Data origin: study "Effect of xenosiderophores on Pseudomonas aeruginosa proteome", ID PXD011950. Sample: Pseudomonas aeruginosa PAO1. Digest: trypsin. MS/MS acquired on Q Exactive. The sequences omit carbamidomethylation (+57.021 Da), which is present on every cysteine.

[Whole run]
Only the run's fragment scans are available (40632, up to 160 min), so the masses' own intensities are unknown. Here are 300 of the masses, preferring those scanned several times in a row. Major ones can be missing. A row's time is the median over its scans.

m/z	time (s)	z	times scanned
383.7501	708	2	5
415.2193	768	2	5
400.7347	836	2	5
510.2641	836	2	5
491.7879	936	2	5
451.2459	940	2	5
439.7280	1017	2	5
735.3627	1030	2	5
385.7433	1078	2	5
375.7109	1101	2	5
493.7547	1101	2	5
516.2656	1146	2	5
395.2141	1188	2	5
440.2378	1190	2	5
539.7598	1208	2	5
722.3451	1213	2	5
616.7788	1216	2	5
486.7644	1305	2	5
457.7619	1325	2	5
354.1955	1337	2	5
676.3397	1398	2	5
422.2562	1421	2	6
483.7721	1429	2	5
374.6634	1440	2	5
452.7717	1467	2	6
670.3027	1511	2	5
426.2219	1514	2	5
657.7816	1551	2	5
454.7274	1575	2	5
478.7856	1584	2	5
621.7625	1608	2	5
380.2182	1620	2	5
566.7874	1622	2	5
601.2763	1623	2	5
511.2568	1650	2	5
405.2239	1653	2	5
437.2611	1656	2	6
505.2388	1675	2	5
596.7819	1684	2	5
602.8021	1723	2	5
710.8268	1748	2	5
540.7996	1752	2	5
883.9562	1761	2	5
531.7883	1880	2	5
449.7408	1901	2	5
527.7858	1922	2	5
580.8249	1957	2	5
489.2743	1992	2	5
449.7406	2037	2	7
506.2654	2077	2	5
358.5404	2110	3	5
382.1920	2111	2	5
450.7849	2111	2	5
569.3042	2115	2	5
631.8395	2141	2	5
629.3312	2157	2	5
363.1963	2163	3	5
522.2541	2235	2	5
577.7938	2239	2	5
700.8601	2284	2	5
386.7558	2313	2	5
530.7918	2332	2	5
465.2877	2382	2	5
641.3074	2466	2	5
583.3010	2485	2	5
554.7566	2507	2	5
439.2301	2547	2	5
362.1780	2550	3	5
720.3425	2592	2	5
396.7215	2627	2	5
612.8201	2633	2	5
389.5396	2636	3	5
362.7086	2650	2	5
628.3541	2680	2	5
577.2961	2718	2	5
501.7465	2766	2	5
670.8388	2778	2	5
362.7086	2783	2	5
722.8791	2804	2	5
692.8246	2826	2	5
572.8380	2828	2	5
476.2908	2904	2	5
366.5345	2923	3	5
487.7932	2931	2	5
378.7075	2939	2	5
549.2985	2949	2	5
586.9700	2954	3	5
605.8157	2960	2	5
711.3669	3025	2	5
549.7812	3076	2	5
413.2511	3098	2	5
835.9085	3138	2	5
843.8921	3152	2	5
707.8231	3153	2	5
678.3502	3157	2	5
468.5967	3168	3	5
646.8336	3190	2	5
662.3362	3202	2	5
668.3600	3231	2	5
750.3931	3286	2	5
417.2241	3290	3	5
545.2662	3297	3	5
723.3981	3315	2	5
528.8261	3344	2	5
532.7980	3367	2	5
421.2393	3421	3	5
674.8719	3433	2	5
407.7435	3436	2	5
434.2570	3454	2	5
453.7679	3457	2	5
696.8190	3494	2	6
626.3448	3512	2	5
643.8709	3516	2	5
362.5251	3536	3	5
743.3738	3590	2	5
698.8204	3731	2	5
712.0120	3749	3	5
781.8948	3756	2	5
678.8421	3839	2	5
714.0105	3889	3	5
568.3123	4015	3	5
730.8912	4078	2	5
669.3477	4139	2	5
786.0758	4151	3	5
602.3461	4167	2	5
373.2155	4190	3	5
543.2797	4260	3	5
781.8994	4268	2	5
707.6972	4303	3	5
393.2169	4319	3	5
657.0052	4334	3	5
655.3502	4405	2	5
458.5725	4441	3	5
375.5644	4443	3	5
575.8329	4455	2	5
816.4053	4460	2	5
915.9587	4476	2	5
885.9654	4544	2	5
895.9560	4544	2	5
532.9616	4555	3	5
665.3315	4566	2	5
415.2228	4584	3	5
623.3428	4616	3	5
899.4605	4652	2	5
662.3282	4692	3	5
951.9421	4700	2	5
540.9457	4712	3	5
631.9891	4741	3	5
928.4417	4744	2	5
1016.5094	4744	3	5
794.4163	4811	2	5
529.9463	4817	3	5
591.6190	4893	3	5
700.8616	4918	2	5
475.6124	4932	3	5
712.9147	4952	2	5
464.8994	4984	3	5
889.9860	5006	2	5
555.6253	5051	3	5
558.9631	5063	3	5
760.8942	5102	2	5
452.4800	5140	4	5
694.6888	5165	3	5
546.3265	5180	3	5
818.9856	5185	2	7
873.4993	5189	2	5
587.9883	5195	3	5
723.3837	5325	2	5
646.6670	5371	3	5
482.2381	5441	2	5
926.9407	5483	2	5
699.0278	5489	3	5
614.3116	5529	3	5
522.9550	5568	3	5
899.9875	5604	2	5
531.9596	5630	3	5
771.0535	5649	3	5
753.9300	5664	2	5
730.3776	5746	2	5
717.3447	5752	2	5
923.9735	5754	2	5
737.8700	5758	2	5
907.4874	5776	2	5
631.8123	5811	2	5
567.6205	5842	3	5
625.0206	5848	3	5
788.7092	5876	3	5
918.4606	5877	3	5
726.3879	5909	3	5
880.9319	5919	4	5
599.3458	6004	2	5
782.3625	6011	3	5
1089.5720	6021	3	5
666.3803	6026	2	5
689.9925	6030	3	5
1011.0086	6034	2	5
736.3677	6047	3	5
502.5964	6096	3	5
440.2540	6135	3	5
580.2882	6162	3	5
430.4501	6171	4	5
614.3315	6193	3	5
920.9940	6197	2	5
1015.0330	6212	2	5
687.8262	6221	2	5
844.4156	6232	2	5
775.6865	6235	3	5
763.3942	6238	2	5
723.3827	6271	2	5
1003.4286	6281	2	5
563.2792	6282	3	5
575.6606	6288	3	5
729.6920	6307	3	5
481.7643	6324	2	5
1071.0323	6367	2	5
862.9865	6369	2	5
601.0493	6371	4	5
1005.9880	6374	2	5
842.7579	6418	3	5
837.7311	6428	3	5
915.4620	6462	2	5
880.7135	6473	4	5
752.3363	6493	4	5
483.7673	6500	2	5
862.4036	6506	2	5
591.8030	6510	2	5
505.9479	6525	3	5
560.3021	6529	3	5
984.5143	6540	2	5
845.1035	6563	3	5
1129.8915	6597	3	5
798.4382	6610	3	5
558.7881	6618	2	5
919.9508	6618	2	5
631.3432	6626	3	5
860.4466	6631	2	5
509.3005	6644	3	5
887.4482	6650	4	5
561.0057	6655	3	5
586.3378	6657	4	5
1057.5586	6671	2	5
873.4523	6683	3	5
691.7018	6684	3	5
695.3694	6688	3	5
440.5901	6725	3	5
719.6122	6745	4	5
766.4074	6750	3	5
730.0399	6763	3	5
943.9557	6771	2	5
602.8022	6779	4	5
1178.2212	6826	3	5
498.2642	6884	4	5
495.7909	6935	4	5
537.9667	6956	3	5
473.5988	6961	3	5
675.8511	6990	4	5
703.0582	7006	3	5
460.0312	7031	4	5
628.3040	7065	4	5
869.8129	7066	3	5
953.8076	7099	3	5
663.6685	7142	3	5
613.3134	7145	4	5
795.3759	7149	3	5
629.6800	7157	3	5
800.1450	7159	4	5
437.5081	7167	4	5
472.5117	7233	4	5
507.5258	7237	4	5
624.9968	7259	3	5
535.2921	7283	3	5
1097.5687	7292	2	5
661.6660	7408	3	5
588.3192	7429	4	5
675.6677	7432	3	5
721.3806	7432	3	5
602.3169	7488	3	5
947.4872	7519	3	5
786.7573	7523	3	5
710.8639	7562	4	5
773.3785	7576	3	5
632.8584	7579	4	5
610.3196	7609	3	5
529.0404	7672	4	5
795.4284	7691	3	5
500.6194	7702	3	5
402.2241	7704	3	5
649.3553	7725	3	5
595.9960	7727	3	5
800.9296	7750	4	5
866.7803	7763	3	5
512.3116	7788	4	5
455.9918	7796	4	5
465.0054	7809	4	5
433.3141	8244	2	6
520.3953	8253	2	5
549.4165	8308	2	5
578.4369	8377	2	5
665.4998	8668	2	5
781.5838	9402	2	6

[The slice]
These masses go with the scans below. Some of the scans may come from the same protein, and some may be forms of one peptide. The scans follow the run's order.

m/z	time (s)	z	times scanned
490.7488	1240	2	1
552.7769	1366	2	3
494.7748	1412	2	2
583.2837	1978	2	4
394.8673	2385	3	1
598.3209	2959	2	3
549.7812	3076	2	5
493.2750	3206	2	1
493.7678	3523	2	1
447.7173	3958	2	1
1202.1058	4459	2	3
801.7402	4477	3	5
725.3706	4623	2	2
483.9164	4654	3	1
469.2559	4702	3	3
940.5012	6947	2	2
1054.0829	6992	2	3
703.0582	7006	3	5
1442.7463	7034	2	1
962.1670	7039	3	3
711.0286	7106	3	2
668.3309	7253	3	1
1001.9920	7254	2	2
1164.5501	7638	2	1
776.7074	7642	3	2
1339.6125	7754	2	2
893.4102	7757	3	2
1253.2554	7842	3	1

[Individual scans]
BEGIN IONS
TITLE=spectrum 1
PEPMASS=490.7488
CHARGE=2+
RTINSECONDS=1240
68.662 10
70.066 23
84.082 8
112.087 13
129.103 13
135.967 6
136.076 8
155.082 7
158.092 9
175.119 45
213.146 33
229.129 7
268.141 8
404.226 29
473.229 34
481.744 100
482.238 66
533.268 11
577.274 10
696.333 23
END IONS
Assigned peaks:
175.119	y1
404.226	y4
533.268	y5
696.333	y6
577.274	b4
158.092	y1-17
229.129	y2-17
268.141	b2-17
481.744	precursor-18(2+)
482.238	precursor-17(2+)
112.087	imm(R-17)
136.076	imm(Y)
What it could be:
  QRYEASAR (confident)

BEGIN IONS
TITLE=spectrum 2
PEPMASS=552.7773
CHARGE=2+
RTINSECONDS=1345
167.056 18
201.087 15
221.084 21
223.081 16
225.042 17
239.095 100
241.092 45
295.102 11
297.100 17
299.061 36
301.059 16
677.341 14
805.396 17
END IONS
Assigned peaks:
677.341	y5
805.396	y6
201.087	b2
What it could be:
  AEVQKNMER (probable)

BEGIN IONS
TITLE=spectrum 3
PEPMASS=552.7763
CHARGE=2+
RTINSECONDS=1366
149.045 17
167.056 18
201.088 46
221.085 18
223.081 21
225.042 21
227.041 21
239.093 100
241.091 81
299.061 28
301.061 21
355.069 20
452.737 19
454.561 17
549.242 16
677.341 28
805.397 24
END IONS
Same precursor as scan 2 and at about the same time. The peaks in common include that scan's b2, y5 and y6.
Assigned peaks:
549.242	y4
677.341	y5
805.397	y6
452.737	y7(2+)
201.088	b2
What it could be:
  AEVQKNMER (confident)

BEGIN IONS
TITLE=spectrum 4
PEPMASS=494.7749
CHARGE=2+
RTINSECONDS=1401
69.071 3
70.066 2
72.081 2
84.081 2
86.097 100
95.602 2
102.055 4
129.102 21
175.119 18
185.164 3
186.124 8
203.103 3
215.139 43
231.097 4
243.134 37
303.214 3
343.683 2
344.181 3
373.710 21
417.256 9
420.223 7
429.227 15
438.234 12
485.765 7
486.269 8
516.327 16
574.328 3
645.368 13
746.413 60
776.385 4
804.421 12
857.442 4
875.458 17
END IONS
Assigned peaks:
175.119	y1
303.214	y2
417.256	y3
516.327	y4
645.368	y5
746.413	y6
373.710	y6(2+)
875.458	y7
438.234	y7(2+)
243.134	b2
344.181	b3
857.442	y7-18
429.227	y7-18(2+)
215.139	a2
485.765	precursor-18(2+)
203.103	int(ET-28)
231.097	int(ET)
72.081	imm(V)
84.081	imm(K-17)
86.097	imm(L/I)
102.055	imm(E)
486.269	precursor-18(2+) M+1
What it could be:
  IETEVNKR (confident)

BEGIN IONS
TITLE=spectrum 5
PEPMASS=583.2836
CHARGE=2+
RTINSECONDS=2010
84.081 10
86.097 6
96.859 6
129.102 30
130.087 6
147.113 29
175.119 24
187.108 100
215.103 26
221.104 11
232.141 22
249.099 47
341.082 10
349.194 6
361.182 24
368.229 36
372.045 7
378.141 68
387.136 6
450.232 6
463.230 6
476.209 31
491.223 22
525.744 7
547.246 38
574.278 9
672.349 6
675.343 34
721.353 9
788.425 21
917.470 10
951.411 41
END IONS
Assigned peaks:
175.119	y1
232.141	y2
361.182	y3
476.209	y4
547.246	y5
675.343	y6
788.425	y7
917.470	y8
249.099	b2
378.141	b3
491.223	b4
450.232	y8-18(2+)
672.349	b6-18
221.104	a2
463.230	a4
574.278	precursor-18(2+)
84.081	imm(K-17)
86.097	imm(L/I)
What it could be:
  [Gln->pyro-Glu]-QHELKADEGR (confident)

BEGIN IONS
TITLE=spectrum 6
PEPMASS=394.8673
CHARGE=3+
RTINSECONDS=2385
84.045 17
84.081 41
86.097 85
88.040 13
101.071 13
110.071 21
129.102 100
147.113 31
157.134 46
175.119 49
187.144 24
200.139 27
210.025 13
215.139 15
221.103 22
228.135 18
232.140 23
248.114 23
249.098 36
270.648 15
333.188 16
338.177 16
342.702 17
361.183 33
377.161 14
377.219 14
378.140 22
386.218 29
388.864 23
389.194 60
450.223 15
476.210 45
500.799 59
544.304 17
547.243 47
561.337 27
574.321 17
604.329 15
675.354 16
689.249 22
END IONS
Against scan 5, the neutral mass is about 17.03 Da heavier. The peaks in common include scan 5's y1, y2, y3, y4 and y5.
Assigned peaks:
175.119	y1
232.140	y2
361.183	y3
476.210	y4
547.243	y5
338.177	y6(2+)
248.114	b2-18
249.098	b2-17
377.161	b3-18
378.140	b3-17
101.071	a1
388.864	precursor-18(3+)
389.194	precursor-17(3+)
200.139	int(KA)
84.045	imm(E-18)
84.081	imm(K-17)
86.097	imm(L/I)
88.040	imm(D)
110.071	imm(H)
What it could be:
  QHELKADEGR (confident)

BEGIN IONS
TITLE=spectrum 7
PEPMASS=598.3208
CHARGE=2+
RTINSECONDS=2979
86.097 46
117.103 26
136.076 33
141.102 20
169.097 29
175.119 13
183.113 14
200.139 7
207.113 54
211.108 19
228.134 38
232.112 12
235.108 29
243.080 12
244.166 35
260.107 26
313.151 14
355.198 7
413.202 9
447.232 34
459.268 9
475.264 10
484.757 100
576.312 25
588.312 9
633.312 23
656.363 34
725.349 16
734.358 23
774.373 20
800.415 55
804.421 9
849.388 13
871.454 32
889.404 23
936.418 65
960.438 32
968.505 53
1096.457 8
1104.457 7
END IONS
Assigned peaks:
244.166	y2
656.363	y6
800.415	y8
871.454	y9
968.505	y10
484.757	y10(2+)
228.134	b2
355.198	y3-18
211.108	b2-17
200.139	a2
141.102	int(PA-28)
169.097	int(PA)
313.151	int(PAGS)
413.202	int(PSVE)
86.097	imm(L/I)
What it could be:
  LNPAGSPSVEPK (probable)
Likely co-fragmented peptide: VCSDTWGGSAR [z=2] - y1 175.119, b2 260.107, y5 447.232, y6 633.312, y7 734.358, y8 849.388, y9 936.418

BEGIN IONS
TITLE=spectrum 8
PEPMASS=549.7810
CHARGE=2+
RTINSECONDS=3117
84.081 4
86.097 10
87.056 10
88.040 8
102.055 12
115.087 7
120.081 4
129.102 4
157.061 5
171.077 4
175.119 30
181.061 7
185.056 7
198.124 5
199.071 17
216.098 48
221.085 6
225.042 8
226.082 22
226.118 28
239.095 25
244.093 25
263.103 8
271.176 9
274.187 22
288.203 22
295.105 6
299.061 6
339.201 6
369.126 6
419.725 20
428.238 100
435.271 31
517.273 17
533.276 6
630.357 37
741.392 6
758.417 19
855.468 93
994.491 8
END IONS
Assigned peaks:
175.119	y1
274.187	y2
517.273	y4
630.357	y5
758.417	y6
855.468	y7
428.238	y7(2+)
244.093	b2
741.392	y6-17
419.725	y7-17(2+)
226.082	b2-18
87.056	a1
216.098	a2
198.124	int(PQ-28)
226.118	int(PQ)
339.201	int(PQL)
86.097	imm(L/I)
102.055	imm(E)
What it could be:
  NEPQLNEVR (confident)

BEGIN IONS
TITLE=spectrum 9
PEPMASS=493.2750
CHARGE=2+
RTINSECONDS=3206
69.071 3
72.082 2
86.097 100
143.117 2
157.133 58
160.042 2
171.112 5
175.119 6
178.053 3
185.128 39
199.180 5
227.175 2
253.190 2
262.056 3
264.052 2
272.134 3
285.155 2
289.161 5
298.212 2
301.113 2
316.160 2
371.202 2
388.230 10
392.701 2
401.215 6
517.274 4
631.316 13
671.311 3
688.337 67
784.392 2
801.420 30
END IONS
Assigned peaks:
175.119	y1
289.161	y2
388.230	y3
517.274	y4
631.316	y5
316.160	y5(2+)
688.337	y6
801.420	y7
401.215	y7(2+)
185.128	b2
298.212	b3
272.134	y2-17
371.202	y3-17
671.311	y6-17
784.392	y7-17
392.701	y7-17(2+)
157.133	a2
143.117	int(IG-28)
171.112	int(IG)
199.180	int(LI-28)
227.175	int(LI)
285.155	int(IGN)
301.113	int(GNE)
72.082	imm(V)
86.097	imm(L/I)
What it could be:
  ALIGNEVNR (confident)

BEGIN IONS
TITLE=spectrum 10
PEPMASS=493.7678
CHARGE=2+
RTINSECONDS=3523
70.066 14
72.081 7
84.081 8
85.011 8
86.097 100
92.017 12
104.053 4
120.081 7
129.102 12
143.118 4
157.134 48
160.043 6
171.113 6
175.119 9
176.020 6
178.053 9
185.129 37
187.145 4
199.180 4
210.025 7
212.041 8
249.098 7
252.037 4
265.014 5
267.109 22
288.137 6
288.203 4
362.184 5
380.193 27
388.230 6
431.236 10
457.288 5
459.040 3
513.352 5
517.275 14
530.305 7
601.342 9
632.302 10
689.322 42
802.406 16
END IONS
Against scan 9, the neutral mass is about 0.99 Da heavier. Recurring here: that scan's b2, y1, y3 and y4. Shifted by that mass: scan 9's y5 to 632.302, y6 to 689.322, y7 to 802.406.
Assigned peaks:
175.119	y1
388.230	y3
517.275	y4
632.302	y5
689.322	y6
802.406	y7
185.129	b2
157.134	a2
143.118	int(IG-28)
171.113	int(IG)
72.081	imm(V)
86.097	imm(L/I)
What it could be:
  ALIGN[Deamidated]EVNR (confident)

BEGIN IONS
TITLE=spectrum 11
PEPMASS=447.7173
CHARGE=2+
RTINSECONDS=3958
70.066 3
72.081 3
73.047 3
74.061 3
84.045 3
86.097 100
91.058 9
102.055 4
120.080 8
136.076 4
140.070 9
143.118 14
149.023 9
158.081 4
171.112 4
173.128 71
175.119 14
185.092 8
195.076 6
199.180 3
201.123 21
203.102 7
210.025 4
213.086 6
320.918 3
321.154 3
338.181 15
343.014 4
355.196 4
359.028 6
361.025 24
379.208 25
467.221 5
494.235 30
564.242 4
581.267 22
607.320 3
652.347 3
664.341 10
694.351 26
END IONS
Assigned peaks:
175.119	y1
379.208	y3
494.235	y4
607.320	y5
664.341	y6
213.086	b2-18
102.055	a1
203.102	a2
143.118	int(GL-28)
171.112	int(GL)
74.061	imm(T)
84.045	imm(E-18)
86.097	imm(L/I)
120.080	imm(F)
What it could be:
  ETGLDGFR (probable)

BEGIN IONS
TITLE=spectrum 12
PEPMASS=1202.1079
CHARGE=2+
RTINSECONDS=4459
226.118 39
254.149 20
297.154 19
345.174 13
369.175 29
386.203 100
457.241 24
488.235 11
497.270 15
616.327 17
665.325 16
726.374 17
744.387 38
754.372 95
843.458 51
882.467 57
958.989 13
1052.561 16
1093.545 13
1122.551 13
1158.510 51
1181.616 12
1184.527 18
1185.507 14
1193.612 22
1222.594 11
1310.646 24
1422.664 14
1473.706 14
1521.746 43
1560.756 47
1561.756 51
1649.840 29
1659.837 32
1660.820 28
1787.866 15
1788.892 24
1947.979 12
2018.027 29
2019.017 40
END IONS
Assigned peaks:
386.203	y4
457.241	y5
754.372	y8
882.467	y9
1052.561	y11
1181.616	y12
1310.646	y13
1473.706	y14
1560.756	y15
1659.837	y16
1787.866	y17
488.235	b5
616.327	b6
744.387	b7
843.458	b8
1093.545	b10
1222.594	b11
1422.664	b13
1521.746	b14
1649.840	b15
2018.027	b19
369.175	y4-17
254.149	b3-18
726.374	b7-18
226.118	int(PQ)
297.154	int(APQ)
345.174	int(TDK)
1561.756	y15 M+1
2019.017	b19 M+1
What it could be:
  ATVTDKQVSYEEAVKPAEAPQAA (confident)

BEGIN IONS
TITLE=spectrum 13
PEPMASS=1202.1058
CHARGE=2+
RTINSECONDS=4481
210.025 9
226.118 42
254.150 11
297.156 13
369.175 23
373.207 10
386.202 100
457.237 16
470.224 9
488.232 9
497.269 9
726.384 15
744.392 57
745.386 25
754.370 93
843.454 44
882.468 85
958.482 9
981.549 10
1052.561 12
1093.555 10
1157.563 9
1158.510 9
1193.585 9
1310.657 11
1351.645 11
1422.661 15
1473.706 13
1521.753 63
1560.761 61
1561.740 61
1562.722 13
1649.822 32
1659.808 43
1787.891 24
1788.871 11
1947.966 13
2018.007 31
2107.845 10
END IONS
The same precursor as scan 12 and at about the same time. The peaks in common include scan 12's y8, y9, y11, y13, y14, y15, y16 and y17.
Assigned peaks:
386.202	y4
457.237	y5
754.370	y8
882.468	y9
981.549	y10
1052.561	y11
1310.657	y13
1473.706	y14
1560.761	y15
1659.808	y16
1787.891	y17
958.482	y18(2+)
373.207	b4
488.232	b5
744.392	b7
843.454	b8
1093.555	b10
1351.645	b12
1422.661	b13
1521.753	b14
1649.822	b15
2018.007	b19
1157.563	b22(2+)
369.175	y4-17
254.150	b3-18
470.224	b5-18
726.384	b7-18
1193.585	precursor-17(2+)
226.118	int(PQ)
297.156	int(APQ)
What it could be:
  ATVTDKQVSYEEAVKPAEAPQAA (confident)

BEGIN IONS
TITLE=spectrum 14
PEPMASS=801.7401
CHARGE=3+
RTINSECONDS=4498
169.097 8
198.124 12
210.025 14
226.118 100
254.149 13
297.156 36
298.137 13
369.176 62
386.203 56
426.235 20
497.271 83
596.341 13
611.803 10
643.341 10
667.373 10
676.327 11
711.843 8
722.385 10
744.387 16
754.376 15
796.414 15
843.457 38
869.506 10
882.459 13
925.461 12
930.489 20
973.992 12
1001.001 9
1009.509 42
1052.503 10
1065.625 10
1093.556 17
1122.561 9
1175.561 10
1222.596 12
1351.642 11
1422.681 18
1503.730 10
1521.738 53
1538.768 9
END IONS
Same neutral mass as scan 13, at another charge and at about the same time. Recurring here: that scan's b8, b10, b12, b13, b14, y4, y8 and y9.
Assigned peaks:
386.203	y4
754.376	y8
882.459	y9
744.387	b7
843.457	b8
930.489	b9
1093.556	b10
1222.596	b11
611.803	b11(2+)
1351.642	b12
676.327	b12(2+)
1422.681	b13
711.843	b13(2+)
1521.738	b14
973.992	b18(2+)
1009.509	b19(2+)
369.176	y4-17
254.149	b3-18
1503.730	b14-18
1001.001	b19-17(2+)
169.097	int(PA)
198.124	int(PQ-28)
226.118	int(PQ)
297.156	int(APQ)
426.235	int(KPAE)
What it could be:
  ATVTDKQVSYEEAVKPAEAPQAA (confident)

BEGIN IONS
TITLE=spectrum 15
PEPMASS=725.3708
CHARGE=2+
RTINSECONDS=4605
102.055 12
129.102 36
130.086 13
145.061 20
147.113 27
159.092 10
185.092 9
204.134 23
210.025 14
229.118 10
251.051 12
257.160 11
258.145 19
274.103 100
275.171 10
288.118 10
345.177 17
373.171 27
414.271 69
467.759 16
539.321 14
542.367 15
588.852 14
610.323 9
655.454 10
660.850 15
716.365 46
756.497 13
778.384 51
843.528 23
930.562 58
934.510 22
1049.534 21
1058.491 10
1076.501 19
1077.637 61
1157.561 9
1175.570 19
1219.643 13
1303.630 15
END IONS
Against scan 11, this peptide measures about 555.31 Da heavier. Shifted by that mass: that scan's y3 to 934.510 (y8 here), y4 to 1049.534 (y9 here), y6 to 1219.643 (y11 here).
Assigned peaks:
147.113	y1
275.171	y2
934.510	y8
467.759	y8(2+)
1049.534	y9
1219.643	y11
610.323	y11(2+)
660.850	y12(2+)
288.118	b3
1076.501	b10
1175.570	b11
1303.630	b12
129.102	y1-18
130.086	y1-17
257.160	y2-18
258.145	y2-17
1058.491	b10-18
1157.561	b11-18
102.055	a1
716.365	precursor-18(2+)
What it could be:
  ETGLDGFRAEVQK (confident)
Likely co-fragmented peptide: SGEVFSSTLKPIGK [z=2] - b2 145.061, y2 204.134, b3 274.103, b4 373.171, y4 414.271, y5 542.367, y6 655.454, y7 756.497, y8 843.528, y9 930.562, y10 1077.637

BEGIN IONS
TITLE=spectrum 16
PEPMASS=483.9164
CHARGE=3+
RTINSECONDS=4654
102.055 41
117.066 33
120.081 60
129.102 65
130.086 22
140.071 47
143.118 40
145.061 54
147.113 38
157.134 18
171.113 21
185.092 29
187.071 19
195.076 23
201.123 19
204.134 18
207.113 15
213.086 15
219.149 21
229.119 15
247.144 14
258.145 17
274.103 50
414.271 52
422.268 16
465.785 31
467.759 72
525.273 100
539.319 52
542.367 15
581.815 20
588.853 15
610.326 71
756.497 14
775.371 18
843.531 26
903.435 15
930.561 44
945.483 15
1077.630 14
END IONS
Same neutral mass as scan 15, in a different charge state. The peaks in common include scan 15's y1, y8(2+) and y11(2+).
Assigned peaks:
147.113	y1
467.759	y8(2+)
525.273	y9(2+)
581.815	y10(2+)
610.326	y11(2+)
129.102	y1-18
130.086	y1-17
258.145	y2-17
213.086	b2-18
102.055	a1
120.081	imm(F)
What it could be:
  ETGLDGFRAEVQK (probable)
Likely co-fragmented peptide: SGEVFSSTLKPIGK [z=3] - b2 145.061, y2 204.134, b3 274.103, y4 414.271, y5 542.367, y7 756.497, y8 843.531, y9 930.561, y10 1077.630

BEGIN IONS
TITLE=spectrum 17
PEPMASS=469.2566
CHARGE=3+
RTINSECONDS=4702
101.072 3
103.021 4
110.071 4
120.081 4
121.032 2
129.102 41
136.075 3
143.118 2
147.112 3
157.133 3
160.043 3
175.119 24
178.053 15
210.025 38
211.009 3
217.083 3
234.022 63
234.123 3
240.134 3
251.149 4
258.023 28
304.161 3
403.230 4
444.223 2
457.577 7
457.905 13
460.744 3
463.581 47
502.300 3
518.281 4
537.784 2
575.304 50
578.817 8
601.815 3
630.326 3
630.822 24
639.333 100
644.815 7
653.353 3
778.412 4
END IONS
Assigned peaks:
175.119	y1
304.161	y2
403.230	y3
502.300	y4
778.412	y6
518.281	y8(2+)
575.304	y9(2+)
639.333	y10(2+)
630.326	y10-18(2+)
630.822	y10-17(2+)
240.134	b2-17
120.081	b2-18(2+)
444.223	b7-17(2+)
463.581	precursor-17(3+)
101.072	imm(Q)
What it could be:
  KQNTRFEVVER (confident)

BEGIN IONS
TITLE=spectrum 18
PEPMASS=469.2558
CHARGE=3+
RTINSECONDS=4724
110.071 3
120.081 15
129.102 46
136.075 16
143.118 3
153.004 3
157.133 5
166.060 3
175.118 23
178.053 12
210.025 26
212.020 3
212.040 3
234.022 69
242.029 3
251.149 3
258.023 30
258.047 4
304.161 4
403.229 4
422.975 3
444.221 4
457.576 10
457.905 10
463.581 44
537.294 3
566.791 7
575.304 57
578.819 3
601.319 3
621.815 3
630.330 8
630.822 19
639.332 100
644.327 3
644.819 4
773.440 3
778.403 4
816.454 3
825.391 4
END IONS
Same precursor as scan 17 and at about the same time. The peaks in common include that scan's y1, y2, y3, y6, y9(2+) and y10(2+).
Assigned peaks:
175.118	y1
304.161	y2
403.229	y3
778.403	y6
575.304	y9(2+)
639.332	y10(2+)
566.791	y9-17(2+)
630.330	y10-18(2+)
630.822	y10-17(2+)
444.221	b7-17(2+)
463.581	precursor-17(3+)
What it could be:
  KQNTRFEVVER (confident)

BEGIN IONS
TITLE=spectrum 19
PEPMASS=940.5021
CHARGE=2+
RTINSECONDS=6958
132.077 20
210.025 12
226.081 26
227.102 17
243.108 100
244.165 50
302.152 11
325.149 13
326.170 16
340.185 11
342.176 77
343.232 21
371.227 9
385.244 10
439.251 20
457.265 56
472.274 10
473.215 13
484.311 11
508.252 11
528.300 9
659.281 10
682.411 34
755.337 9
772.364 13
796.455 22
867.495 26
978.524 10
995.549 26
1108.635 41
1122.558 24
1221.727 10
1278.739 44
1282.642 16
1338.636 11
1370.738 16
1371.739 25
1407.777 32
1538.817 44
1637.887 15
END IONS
Assigned peaks:
244.165	y2
343.232	y3
472.274	y4
682.411	y6
796.455	y7
867.495	y8
995.549	y9
1108.635	y10
1221.727	y11
1278.739	y12
1407.777	y13
1538.817	y14
1637.887	y15
243.108	b2
342.176	b3
473.215	b4
659.281	b6
772.364	b7
978.524	y9-17
226.081	b2-17
325.149	b3-17
755.337	b7-17
326.170	int(EVP)
340.185	int(PIE)
439.251	int(PIEV)
What it could be:
  NQVMEGLLQANPIEVPK (confident)

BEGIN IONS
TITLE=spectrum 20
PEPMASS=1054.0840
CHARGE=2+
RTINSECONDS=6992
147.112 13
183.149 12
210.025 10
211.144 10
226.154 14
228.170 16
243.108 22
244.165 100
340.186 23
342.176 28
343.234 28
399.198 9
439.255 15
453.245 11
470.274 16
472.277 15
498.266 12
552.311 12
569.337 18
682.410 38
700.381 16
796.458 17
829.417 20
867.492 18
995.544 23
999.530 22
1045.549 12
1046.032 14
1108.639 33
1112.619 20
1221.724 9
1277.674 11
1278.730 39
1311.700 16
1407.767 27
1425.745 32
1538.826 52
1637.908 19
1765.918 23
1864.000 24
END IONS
Against scan 19, the neutral mass is about 227.16 Da heavier. Recurring here: scan 19's y8, y9, y10, y11, y12, y13, y14 and y15. Moved by the same mass: that scan's b2 to 470.274 (b4 here), b3 to 569.337 (b5 here), b4 to 700.381 (b6 here), b7 to 999.530 (b9 here).
Assigned peaks:
147.112	y1
244.165	y2
343.234	y3
472.277	y4
682.410	y6
796.458	y7
867.492	y8
995.544	y9
1108.639	y10
1221.724	y11
1278.730	y12
1407.767	y13
1538.826	y14
1637.908	y15
1765.918	y16
228.170	b2
470.274	b4
569.337	b5
700.381	b6
829.417	b7
999.530	b9
1112.619	b10
1311.700	b12
1425.745	b13
1864.000	b17
226.154	y2-18
211.144	b2-17
453.245	b4-17
552.311	b5-17
1045.549	precursor-17(2+)
243.108	int(NQ)
340.186	int(PIE)
342.176	int(NQV)
439.255	int(PIEV)
What it could be:
  VKNQVMEGLLQANPIEVPK (confident)

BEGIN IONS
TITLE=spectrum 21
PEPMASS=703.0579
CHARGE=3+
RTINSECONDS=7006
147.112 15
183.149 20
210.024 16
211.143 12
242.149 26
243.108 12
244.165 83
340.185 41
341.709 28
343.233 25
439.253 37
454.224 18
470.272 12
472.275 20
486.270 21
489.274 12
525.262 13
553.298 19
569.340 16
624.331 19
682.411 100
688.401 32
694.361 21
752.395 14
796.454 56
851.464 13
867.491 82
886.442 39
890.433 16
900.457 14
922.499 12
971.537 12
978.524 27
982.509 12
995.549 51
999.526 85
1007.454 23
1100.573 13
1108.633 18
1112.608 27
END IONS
Same neutral mass as scan 20, at another charge and at about the same time. Shared peaks include that scan's y2, y3, y4, y6, y7, y8, y9 and y10.
Assigned peaks:
147.112	y1
244.165	y2
343.233	y3
472.275	y4
682.411	y6
341.709	y6(2+)
796.454	y7
867.491	y8
995.549	y9
1108.633	y10
470.272	b4
569.340	b5
886.442	b8
999.526	b9
1112.608	b10
978.524	y9-17
489.274	y9-18(2+)
211.143	b2-17
971.537	a9
242.149	int(LQ)
243.108	int(NQ)
340.185	int(PIE)
439.253	int(PIEV)
What it could be:
  VKNQVMEGLLQANPIEVPK (confident)

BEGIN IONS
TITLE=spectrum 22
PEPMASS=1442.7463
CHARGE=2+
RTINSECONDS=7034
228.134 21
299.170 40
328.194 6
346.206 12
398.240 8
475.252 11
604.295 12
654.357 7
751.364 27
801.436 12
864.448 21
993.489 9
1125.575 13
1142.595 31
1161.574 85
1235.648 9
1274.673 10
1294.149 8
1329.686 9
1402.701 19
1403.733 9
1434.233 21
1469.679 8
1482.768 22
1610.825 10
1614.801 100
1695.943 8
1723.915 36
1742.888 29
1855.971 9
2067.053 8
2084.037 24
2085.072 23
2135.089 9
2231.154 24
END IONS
Assigned peaks:
346.206	y3
475.252	y4
604.295	y5
751.364	y6
864.448	y7
993.489	y8
1161.574	y10
1274.673	y11
1402.701	y12
1614.801	y14
1742.888	y15
1855.971	y16
2084.037	y19
2231.154	y20
228.134	b2
299.170	b3
398.240	b4
654.357	b6
801.436	b7
1142.595	b11
1482.768	b14
1610.825	b15
1723.915	b16
2067.053	y19-17
1125.575	b11-17
1434.233	precursor-17(2+)
What it could be:
  VQAVQQFGGNIKPDQLPAELFEEQAK (confident)

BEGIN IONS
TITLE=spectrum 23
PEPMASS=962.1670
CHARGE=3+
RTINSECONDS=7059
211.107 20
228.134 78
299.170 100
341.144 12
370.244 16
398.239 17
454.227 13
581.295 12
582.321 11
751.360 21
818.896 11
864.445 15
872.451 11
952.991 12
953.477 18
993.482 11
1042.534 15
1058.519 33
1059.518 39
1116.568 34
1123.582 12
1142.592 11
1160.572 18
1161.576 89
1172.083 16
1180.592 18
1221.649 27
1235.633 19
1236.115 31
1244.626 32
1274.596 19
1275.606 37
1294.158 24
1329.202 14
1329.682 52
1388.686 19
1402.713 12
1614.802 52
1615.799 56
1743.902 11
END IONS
The same neutral mass as scan 22, at another charge and at about the same time. The peaks in common include that scan's b4, b11, y6, y7, y8, y10, y12 and y14.
Assigned peaks:
751.360	y6
864.445	y7
993.482	y8
1161.576	y10
581.295	y10(2+)
1402.713	y12
1614.802	y14
1042.534	y19(2+)
228.134	b2
299.170	b3
398.239	b4
1142.592	b11
211.107	b2-17
370.244	a4
341.144	int(PDQ)
454.227	int(PDQL)
1615.799	y14 M+1
What it could be:
  VQAVQQFGGNIKPDQLPAELFEEQAK (probable)

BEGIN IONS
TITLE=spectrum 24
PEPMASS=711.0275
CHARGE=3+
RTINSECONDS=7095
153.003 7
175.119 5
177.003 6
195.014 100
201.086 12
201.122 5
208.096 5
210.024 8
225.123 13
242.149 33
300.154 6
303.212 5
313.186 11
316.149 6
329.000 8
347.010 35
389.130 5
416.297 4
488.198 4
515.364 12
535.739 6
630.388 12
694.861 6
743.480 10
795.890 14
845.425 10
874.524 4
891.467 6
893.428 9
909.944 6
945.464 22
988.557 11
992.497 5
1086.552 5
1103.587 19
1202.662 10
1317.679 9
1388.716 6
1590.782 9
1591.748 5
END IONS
Assigned peaks:
303.212	y2
416.297	y3
515.364	y4
630.388	y5
743.480	y6
988.557	y8
1103.587	y9
1202.662	y10
1317.679	y11
1388.716	y12
694.861	y12(2+)
1590.782	y14
795.890	y14(2+)
845.425	y15(2+)
909.944	y16(2+)
945.464	y17(2+)
242.149	b2
313.186	b3
1086.552	y9-17
225.123	b2-17
201.086	int(AE)
300.154	int(AEV)
316.149	int(EVS)
389.130	int(SDAD)
What it could be:
  LQAEVSDADVDNMLDVLRK (confident)

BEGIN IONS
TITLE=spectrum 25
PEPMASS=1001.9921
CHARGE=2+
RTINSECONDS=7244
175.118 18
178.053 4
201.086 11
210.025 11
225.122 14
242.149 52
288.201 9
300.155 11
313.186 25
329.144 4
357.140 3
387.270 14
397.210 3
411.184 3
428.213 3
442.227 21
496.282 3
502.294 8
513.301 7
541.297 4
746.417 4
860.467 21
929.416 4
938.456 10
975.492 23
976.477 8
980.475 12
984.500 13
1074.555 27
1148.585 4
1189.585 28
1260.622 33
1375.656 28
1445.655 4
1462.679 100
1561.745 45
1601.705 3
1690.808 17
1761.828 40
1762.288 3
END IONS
Against scan 24, the neutral mass is about 128.09 Da lighter. The peaks in common include that scan's b2 and b3. Moved by the same mass: that scan's y2 to 175.118 (y1 here), y3 to 288.201 (y2 here), y4 to 387.270 (y3 here), y5 to 502.294 (y4 here), y8 to 860.467 (y7 here).
Assigned peaks:
175.118	y1
288.201	y2
387.270	y3
502.294	y4
746.417	y6
860.467	y7
975.492	y8
1074.555	y9
1189.585	y10
1260.622	y11
1375.656	y12
1462.679	y13
1561.745	y14
1690.808	y15
1761.828	y16
242.149	b2
313.186	b3
442.227	b4
541.297	b5
929.416	b9
1445.655	y13-17
225.122	b2-17
513.301	a5
201.086	int(AE)
300.155	int(AEV)
329.144	int(QAE)
428.213	int(QAEV)
What it could be:
  LQAEVSDADVDNMLDVLR (confident)

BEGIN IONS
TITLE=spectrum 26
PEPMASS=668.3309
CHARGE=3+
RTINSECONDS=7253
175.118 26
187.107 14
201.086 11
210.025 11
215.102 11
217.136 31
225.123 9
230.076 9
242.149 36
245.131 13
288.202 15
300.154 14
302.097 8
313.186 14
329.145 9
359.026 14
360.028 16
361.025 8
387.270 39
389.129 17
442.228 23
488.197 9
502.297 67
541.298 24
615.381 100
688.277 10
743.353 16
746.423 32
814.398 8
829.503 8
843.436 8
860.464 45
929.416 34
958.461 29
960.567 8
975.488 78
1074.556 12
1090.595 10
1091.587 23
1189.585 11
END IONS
The same neutral mass as scan 25, in a different charge state and at about the same time. Shared peaks include that scan's y2, y3, y4, y6, y7, y8, y9 and y10.
Assigned peaks:
175.118	y1
288.202	y2
387.270	y3
502.297	y4
615.381	y5
746.423	y6
860.464	y7
975.488	y8
1074.556	y9
1189.585	y10
242.149	b2
313.186	b3
442.228	b4
541.298	b5
743.353	b7
814.398	b8
929.416	b9
843.436	y7-17
958.461	y8-17
225.123	b2-17
187.107	int(VS)
201.086	int(AE)
215.102	int(DV)
217.136	int(ML-28)
230.076	int(DN)
245.131	int(ML)
300.154	int(AEV)
302.097	int(DAD)
329.145	int(QAE)
389.129	int(SDAD)
What it could be:
  LQAEVSDADVDNMLDVLR (confident)

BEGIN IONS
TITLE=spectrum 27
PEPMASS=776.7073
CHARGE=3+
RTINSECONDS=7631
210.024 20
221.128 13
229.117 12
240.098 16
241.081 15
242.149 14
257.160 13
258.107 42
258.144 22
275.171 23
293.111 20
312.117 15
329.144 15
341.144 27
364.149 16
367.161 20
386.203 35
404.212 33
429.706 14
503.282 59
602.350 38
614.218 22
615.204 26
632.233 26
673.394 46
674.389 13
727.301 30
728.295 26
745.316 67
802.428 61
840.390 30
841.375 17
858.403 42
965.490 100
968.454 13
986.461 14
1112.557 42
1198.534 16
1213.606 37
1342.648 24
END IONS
Assigned peaks:
275.171	y2
404.212	y3
503.282	y4
602.350	y5
802.428	y7
965.490	y8
1112.557	y9
1213.606	y10
1342.648	y11
258.107	b2
329.144	b3
632.233	b6
745.316	b7
858.403	b8
986.461	b9
257.160	y2-18
258.144	y2-17
386.203	y3-18
240.098	b2-18
241.081	b2-17
312.117	b3-17
614.218	b6-18
615.204	b6-17
727.301	b7-18
728.295	b7-17
840.390	b8-18
841.375	b8-17
968.454	b9-18
1198.534	b11-18
229.117	int(DL)
242.149	int(IQ)
293.111	int(YE)
364.149	int(YEA)
What it could be:
  QEAMGDLIQETFYEAVVEQK (confident)

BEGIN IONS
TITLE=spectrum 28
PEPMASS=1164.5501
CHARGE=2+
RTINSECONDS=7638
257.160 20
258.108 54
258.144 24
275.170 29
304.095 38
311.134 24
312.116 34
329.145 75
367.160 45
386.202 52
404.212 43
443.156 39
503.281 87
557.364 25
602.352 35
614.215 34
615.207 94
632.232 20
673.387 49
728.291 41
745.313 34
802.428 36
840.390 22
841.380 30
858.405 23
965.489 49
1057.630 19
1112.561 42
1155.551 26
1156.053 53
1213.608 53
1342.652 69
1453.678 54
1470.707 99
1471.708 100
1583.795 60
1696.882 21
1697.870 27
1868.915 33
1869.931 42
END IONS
The same neutral mass as scan 27, in a different charge state and at about the same time. The peaks in common include scan 27's y3, y4, y5, y7, y8, y9, y10 and y11.
Assigned peaks:
275.170	y2
404.212	y3
503.281	y4
602.352	y5
673.387	y6
802.428	y7
965.489	y8
1112.561	y9
1213.608	y10
1342.652	y11
1470.707	y12
1583.795	y13
1696.882	y14
1868.915	y16
258.108	b2
329.145	b3
632.232	b6
745.313	b7
858.405	b8
257.160	y2-18
258.144	y2-17
386.202	y3-18
1453.678	y12-17
311.134	b3-18
312.116	b3-17
443.156	b4-17
615.207	b6-17
728.291	b7-17
840.390	b8-18
841.380	b8-17
1155.551	precursor-18(2+)
304.095	int(MGD)
1156.053	precursor-18(2+) M+1
1471.708	y12 M+1
1869.931	y16 M+1
What it could be:
  QEAMGDLIQETFYEAVVEQK (probable)

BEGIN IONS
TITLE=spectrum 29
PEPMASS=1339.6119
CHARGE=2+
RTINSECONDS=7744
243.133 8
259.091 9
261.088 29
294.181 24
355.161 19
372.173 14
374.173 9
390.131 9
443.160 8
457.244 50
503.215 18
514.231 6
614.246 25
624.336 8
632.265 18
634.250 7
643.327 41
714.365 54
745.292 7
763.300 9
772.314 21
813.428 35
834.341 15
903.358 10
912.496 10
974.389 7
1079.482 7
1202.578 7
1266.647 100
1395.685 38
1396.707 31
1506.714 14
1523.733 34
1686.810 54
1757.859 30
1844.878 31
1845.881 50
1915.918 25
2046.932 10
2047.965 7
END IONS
Assigned peaks:
294.181	y2
457.244	y3
643.327	y4
714.365	y5
813.428	y6
912.496	y7
1266.647	y10
1395.685	y11
1523.733	y12
1686.810	y13
1757.859	y14
1844.878	y15
1915.918	y16
2046.932	y17
261.088	b2
374.173	b3
503.215	b4
632.265	b5
763.300	b6
834.341	b7
1506.714	y12-17
1079.482	y18-18(2+)
614.246	b5-18
745.292	b6-18
903.358	b8-18
974.389	b9-18
243.133	int(IE)
259.091	int(EE)
355.161	int(QEP)
372.173	int(IEE)
390.131	int(EEM)
624.336	int(PEQVVA)
1845.881	y15 M+1
What it could be:
  EMIEEMASAYQEPEQVVAWYFK (confident)

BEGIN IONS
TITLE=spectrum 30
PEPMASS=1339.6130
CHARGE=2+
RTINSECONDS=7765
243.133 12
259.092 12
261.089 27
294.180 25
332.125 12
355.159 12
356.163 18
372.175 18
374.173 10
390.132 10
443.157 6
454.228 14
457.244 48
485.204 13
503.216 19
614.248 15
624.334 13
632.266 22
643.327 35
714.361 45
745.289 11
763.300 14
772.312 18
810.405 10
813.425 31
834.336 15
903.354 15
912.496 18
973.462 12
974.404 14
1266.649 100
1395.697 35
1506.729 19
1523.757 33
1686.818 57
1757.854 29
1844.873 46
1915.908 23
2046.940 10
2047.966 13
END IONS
The same precursor as scan 29 and at about the same time. The peaks in common include scan 29's y10, y11, y12, y13, y14, y15, y16 and y17.
Assigned peaks:
294.180	y2
457.244	y3
643.327	y4
714.361	y5
813.425	y6
912.496	y7
1266.649	y10
1395.697	y11
1523.757	y12
1686.818	y13
1757.854	y14
1844.873	y15
1915.908	y16
2046.940	y17
261.089	b2
374.173	b3
503.216	b4
632.266	b5
763.300	b6
834.336	b7
1506.729	y12-17
356.163	b3-18
485.204	b4-18
614.248	b5-18
745.289	b6-18
903.354	b8-18
974.404	b9-18
243.133	int(IE)
259.092	int(EE)
332.125	int(EMA)
355.159	int(QEP)
372.175	int(IEE)
390.132	int(EEM)
454.228	int(PEQV)
624.334	int(PEQVVA)
What it could be:
  EMIEEMASAYQEPEQVVAWYFK (confident)

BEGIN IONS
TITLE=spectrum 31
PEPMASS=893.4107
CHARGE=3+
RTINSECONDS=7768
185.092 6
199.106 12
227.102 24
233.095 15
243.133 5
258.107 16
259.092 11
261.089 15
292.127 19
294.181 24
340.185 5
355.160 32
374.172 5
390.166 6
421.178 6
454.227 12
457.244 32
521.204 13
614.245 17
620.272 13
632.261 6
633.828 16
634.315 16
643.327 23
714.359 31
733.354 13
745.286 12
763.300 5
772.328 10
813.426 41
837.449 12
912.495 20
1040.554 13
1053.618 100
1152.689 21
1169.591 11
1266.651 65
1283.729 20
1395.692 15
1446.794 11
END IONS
The same neutral mass as scan 29, at another charge and at about the same time. Recurring here: scan 29's y2, y3, y4, y5, y6, y7, y10 and y11.
Assigned peaks:
294.181	y2
457.244	y3
643.327	y4
714.359	y5
813.426	y6
912.495	y7
1040.554	y8
1169.591	y9
1266.651	y10
633.828	y10(2+)
1395.692	y11
261.089	b2
374.172	b3
632.261	b5
763.300	b6
614.245	b5-18
745.286	b6-18
233.095	a2
199.106	int(EP-28)
227.102	int(EP)
243.133	int(IE)
258.107	int(QE)
259.092	int(EE)
292.127	int(YQ)
355.160	int(QEP)
454.227	int(PEQV)
What it could be:
  EMIEEMASAYQEPEQVVAWYFK (confident)
Likely co-fragmented peptide: LPEYMVPSHLLFLAR [z=2] - b3 340.185, b6 733.354, y9 1053.618, y10 1152.689, y11 1283.729, y12 1446.794

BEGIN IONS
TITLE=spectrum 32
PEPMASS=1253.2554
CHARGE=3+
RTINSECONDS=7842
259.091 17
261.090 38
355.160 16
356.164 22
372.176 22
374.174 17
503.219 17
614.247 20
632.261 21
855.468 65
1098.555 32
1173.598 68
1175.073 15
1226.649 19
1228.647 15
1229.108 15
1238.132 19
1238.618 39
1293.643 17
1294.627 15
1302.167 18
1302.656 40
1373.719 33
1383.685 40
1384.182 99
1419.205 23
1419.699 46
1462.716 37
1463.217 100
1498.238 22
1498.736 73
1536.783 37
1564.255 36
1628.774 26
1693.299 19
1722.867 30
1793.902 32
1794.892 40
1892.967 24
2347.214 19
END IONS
Relative to scan 30, this peptide measures about 1079.53 Da heavier. The peaks in common include scan 30's b2, b3, b4 and b5. Moved by the same mass: that scan's y2 to 1373.719 (y11 here), y3 to 1536.783 (y12 here), y4 to 1722.867 (y13 here), y5 to 1793.902 (y14 here), y6 to 1892.967 (y15 here).
Assigned peaks:
855.468	y7
1098.555	y9
1226.649	y10
1373.719	y11
1536.783	y12
1722.867	y13
1793.902	y14
1892.967	y15
1173.598	y19(2+)
1238.132	y20(2+)
1383.685	y22(2+)
1419.205	y23(2+)
1462.716	y24(2+)
1498.238	y25(2+)
261.090	b2
374.174	b3
503.219	b4
632.261	b5
1229.108	y20-18(2+)
1293.643	y21-17(2+)
356.164	b3-18
614.247	b5-18
259.091	int(EE)
355.160	int(QEP)
372.176	int(IEE)
1384.182	y22(2+) M+1
1419.699	y23(2+) M+1
1463.217	y24(2+) M+1
1498.736	y25(2+) M+1
1794.892	y14 M+1
What it could be:
  EMIEEMASAYQEPEQVVAWYFKNEPQLNEVR (confident)

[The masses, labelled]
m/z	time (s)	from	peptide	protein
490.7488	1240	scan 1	QRYEASAR	tig
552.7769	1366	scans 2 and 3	AEVQKNMER	tig
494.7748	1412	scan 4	IETEVNKR	tig
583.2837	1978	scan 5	[Gln->pyro-Glu]-QHELKADEGR	tig
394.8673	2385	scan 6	QHELKADEGR	tig
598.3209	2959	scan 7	LNPAGSPSVEPK	tig
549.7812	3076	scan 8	NEPQLNEVR	tig
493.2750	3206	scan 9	ALIGNEVNR	tig
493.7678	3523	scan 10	ALIGN[Deamidated]EVNR	tig
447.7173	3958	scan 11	ETGLDGFR	tig
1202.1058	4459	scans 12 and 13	ATVTDKQVSYEEAVKPAEAPQAA	tig
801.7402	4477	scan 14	ATVTDKQVSYEEAVKPAEAPQAA	tig
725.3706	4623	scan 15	ETGLDGFRAEVQK	tig
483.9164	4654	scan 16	ETGLDGFRAEVQK	tig
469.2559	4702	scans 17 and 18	KQNTRFEVVER	tig
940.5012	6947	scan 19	NQVMEGLLQANPIEVPK	tig
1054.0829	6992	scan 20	VKNQVMEGLLQANPIEVPK	tig
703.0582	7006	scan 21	VKNQVMEGLLQANPIEVPK	tig
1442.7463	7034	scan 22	VQAVQQFGGNIKPDQLPAELFEEQAK	tig
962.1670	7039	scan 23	VQAVQQFGGNIKPDQLPAELFEEQAK	tig
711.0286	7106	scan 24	LQAEVSDADVDNMLDVLRK	tig
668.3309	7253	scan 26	LQAEVSDADVDNMLDVLR	tig
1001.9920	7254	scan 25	LQAEVSDADVDNMLDVLR	tig
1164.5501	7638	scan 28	QEAMGDLIQETFYEAVVEQK	tig
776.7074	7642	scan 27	QEAMGDLIQETFYEAVVEQK	tig
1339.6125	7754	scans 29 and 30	EMIEEMASAYQEPEQVVAWYFK	tig
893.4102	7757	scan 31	EMIEEMASAYQEPEQVVAWYFK	tig
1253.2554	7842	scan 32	EMIEEMASAYQEPEQVVAWYFKNEPQLNEVR	tig

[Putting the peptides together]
- Scans 1, 2, 3, 4, 5, 6, 7, 8, 9, 10, 11, 12, 13, 14, 15, 16, 17, 18, 19, 20, 21, 22, 23, 24, 25, 26, 27, 28, 29, 30, 31 and 32: 19 peptides of Trigger factor (tig, Q9I2U2). These scans cover residues 24-31, 56-95, 128-156, 260-276, 286-313, 316-341, 356-365, 368-398 and 414-436 of its 436 residues.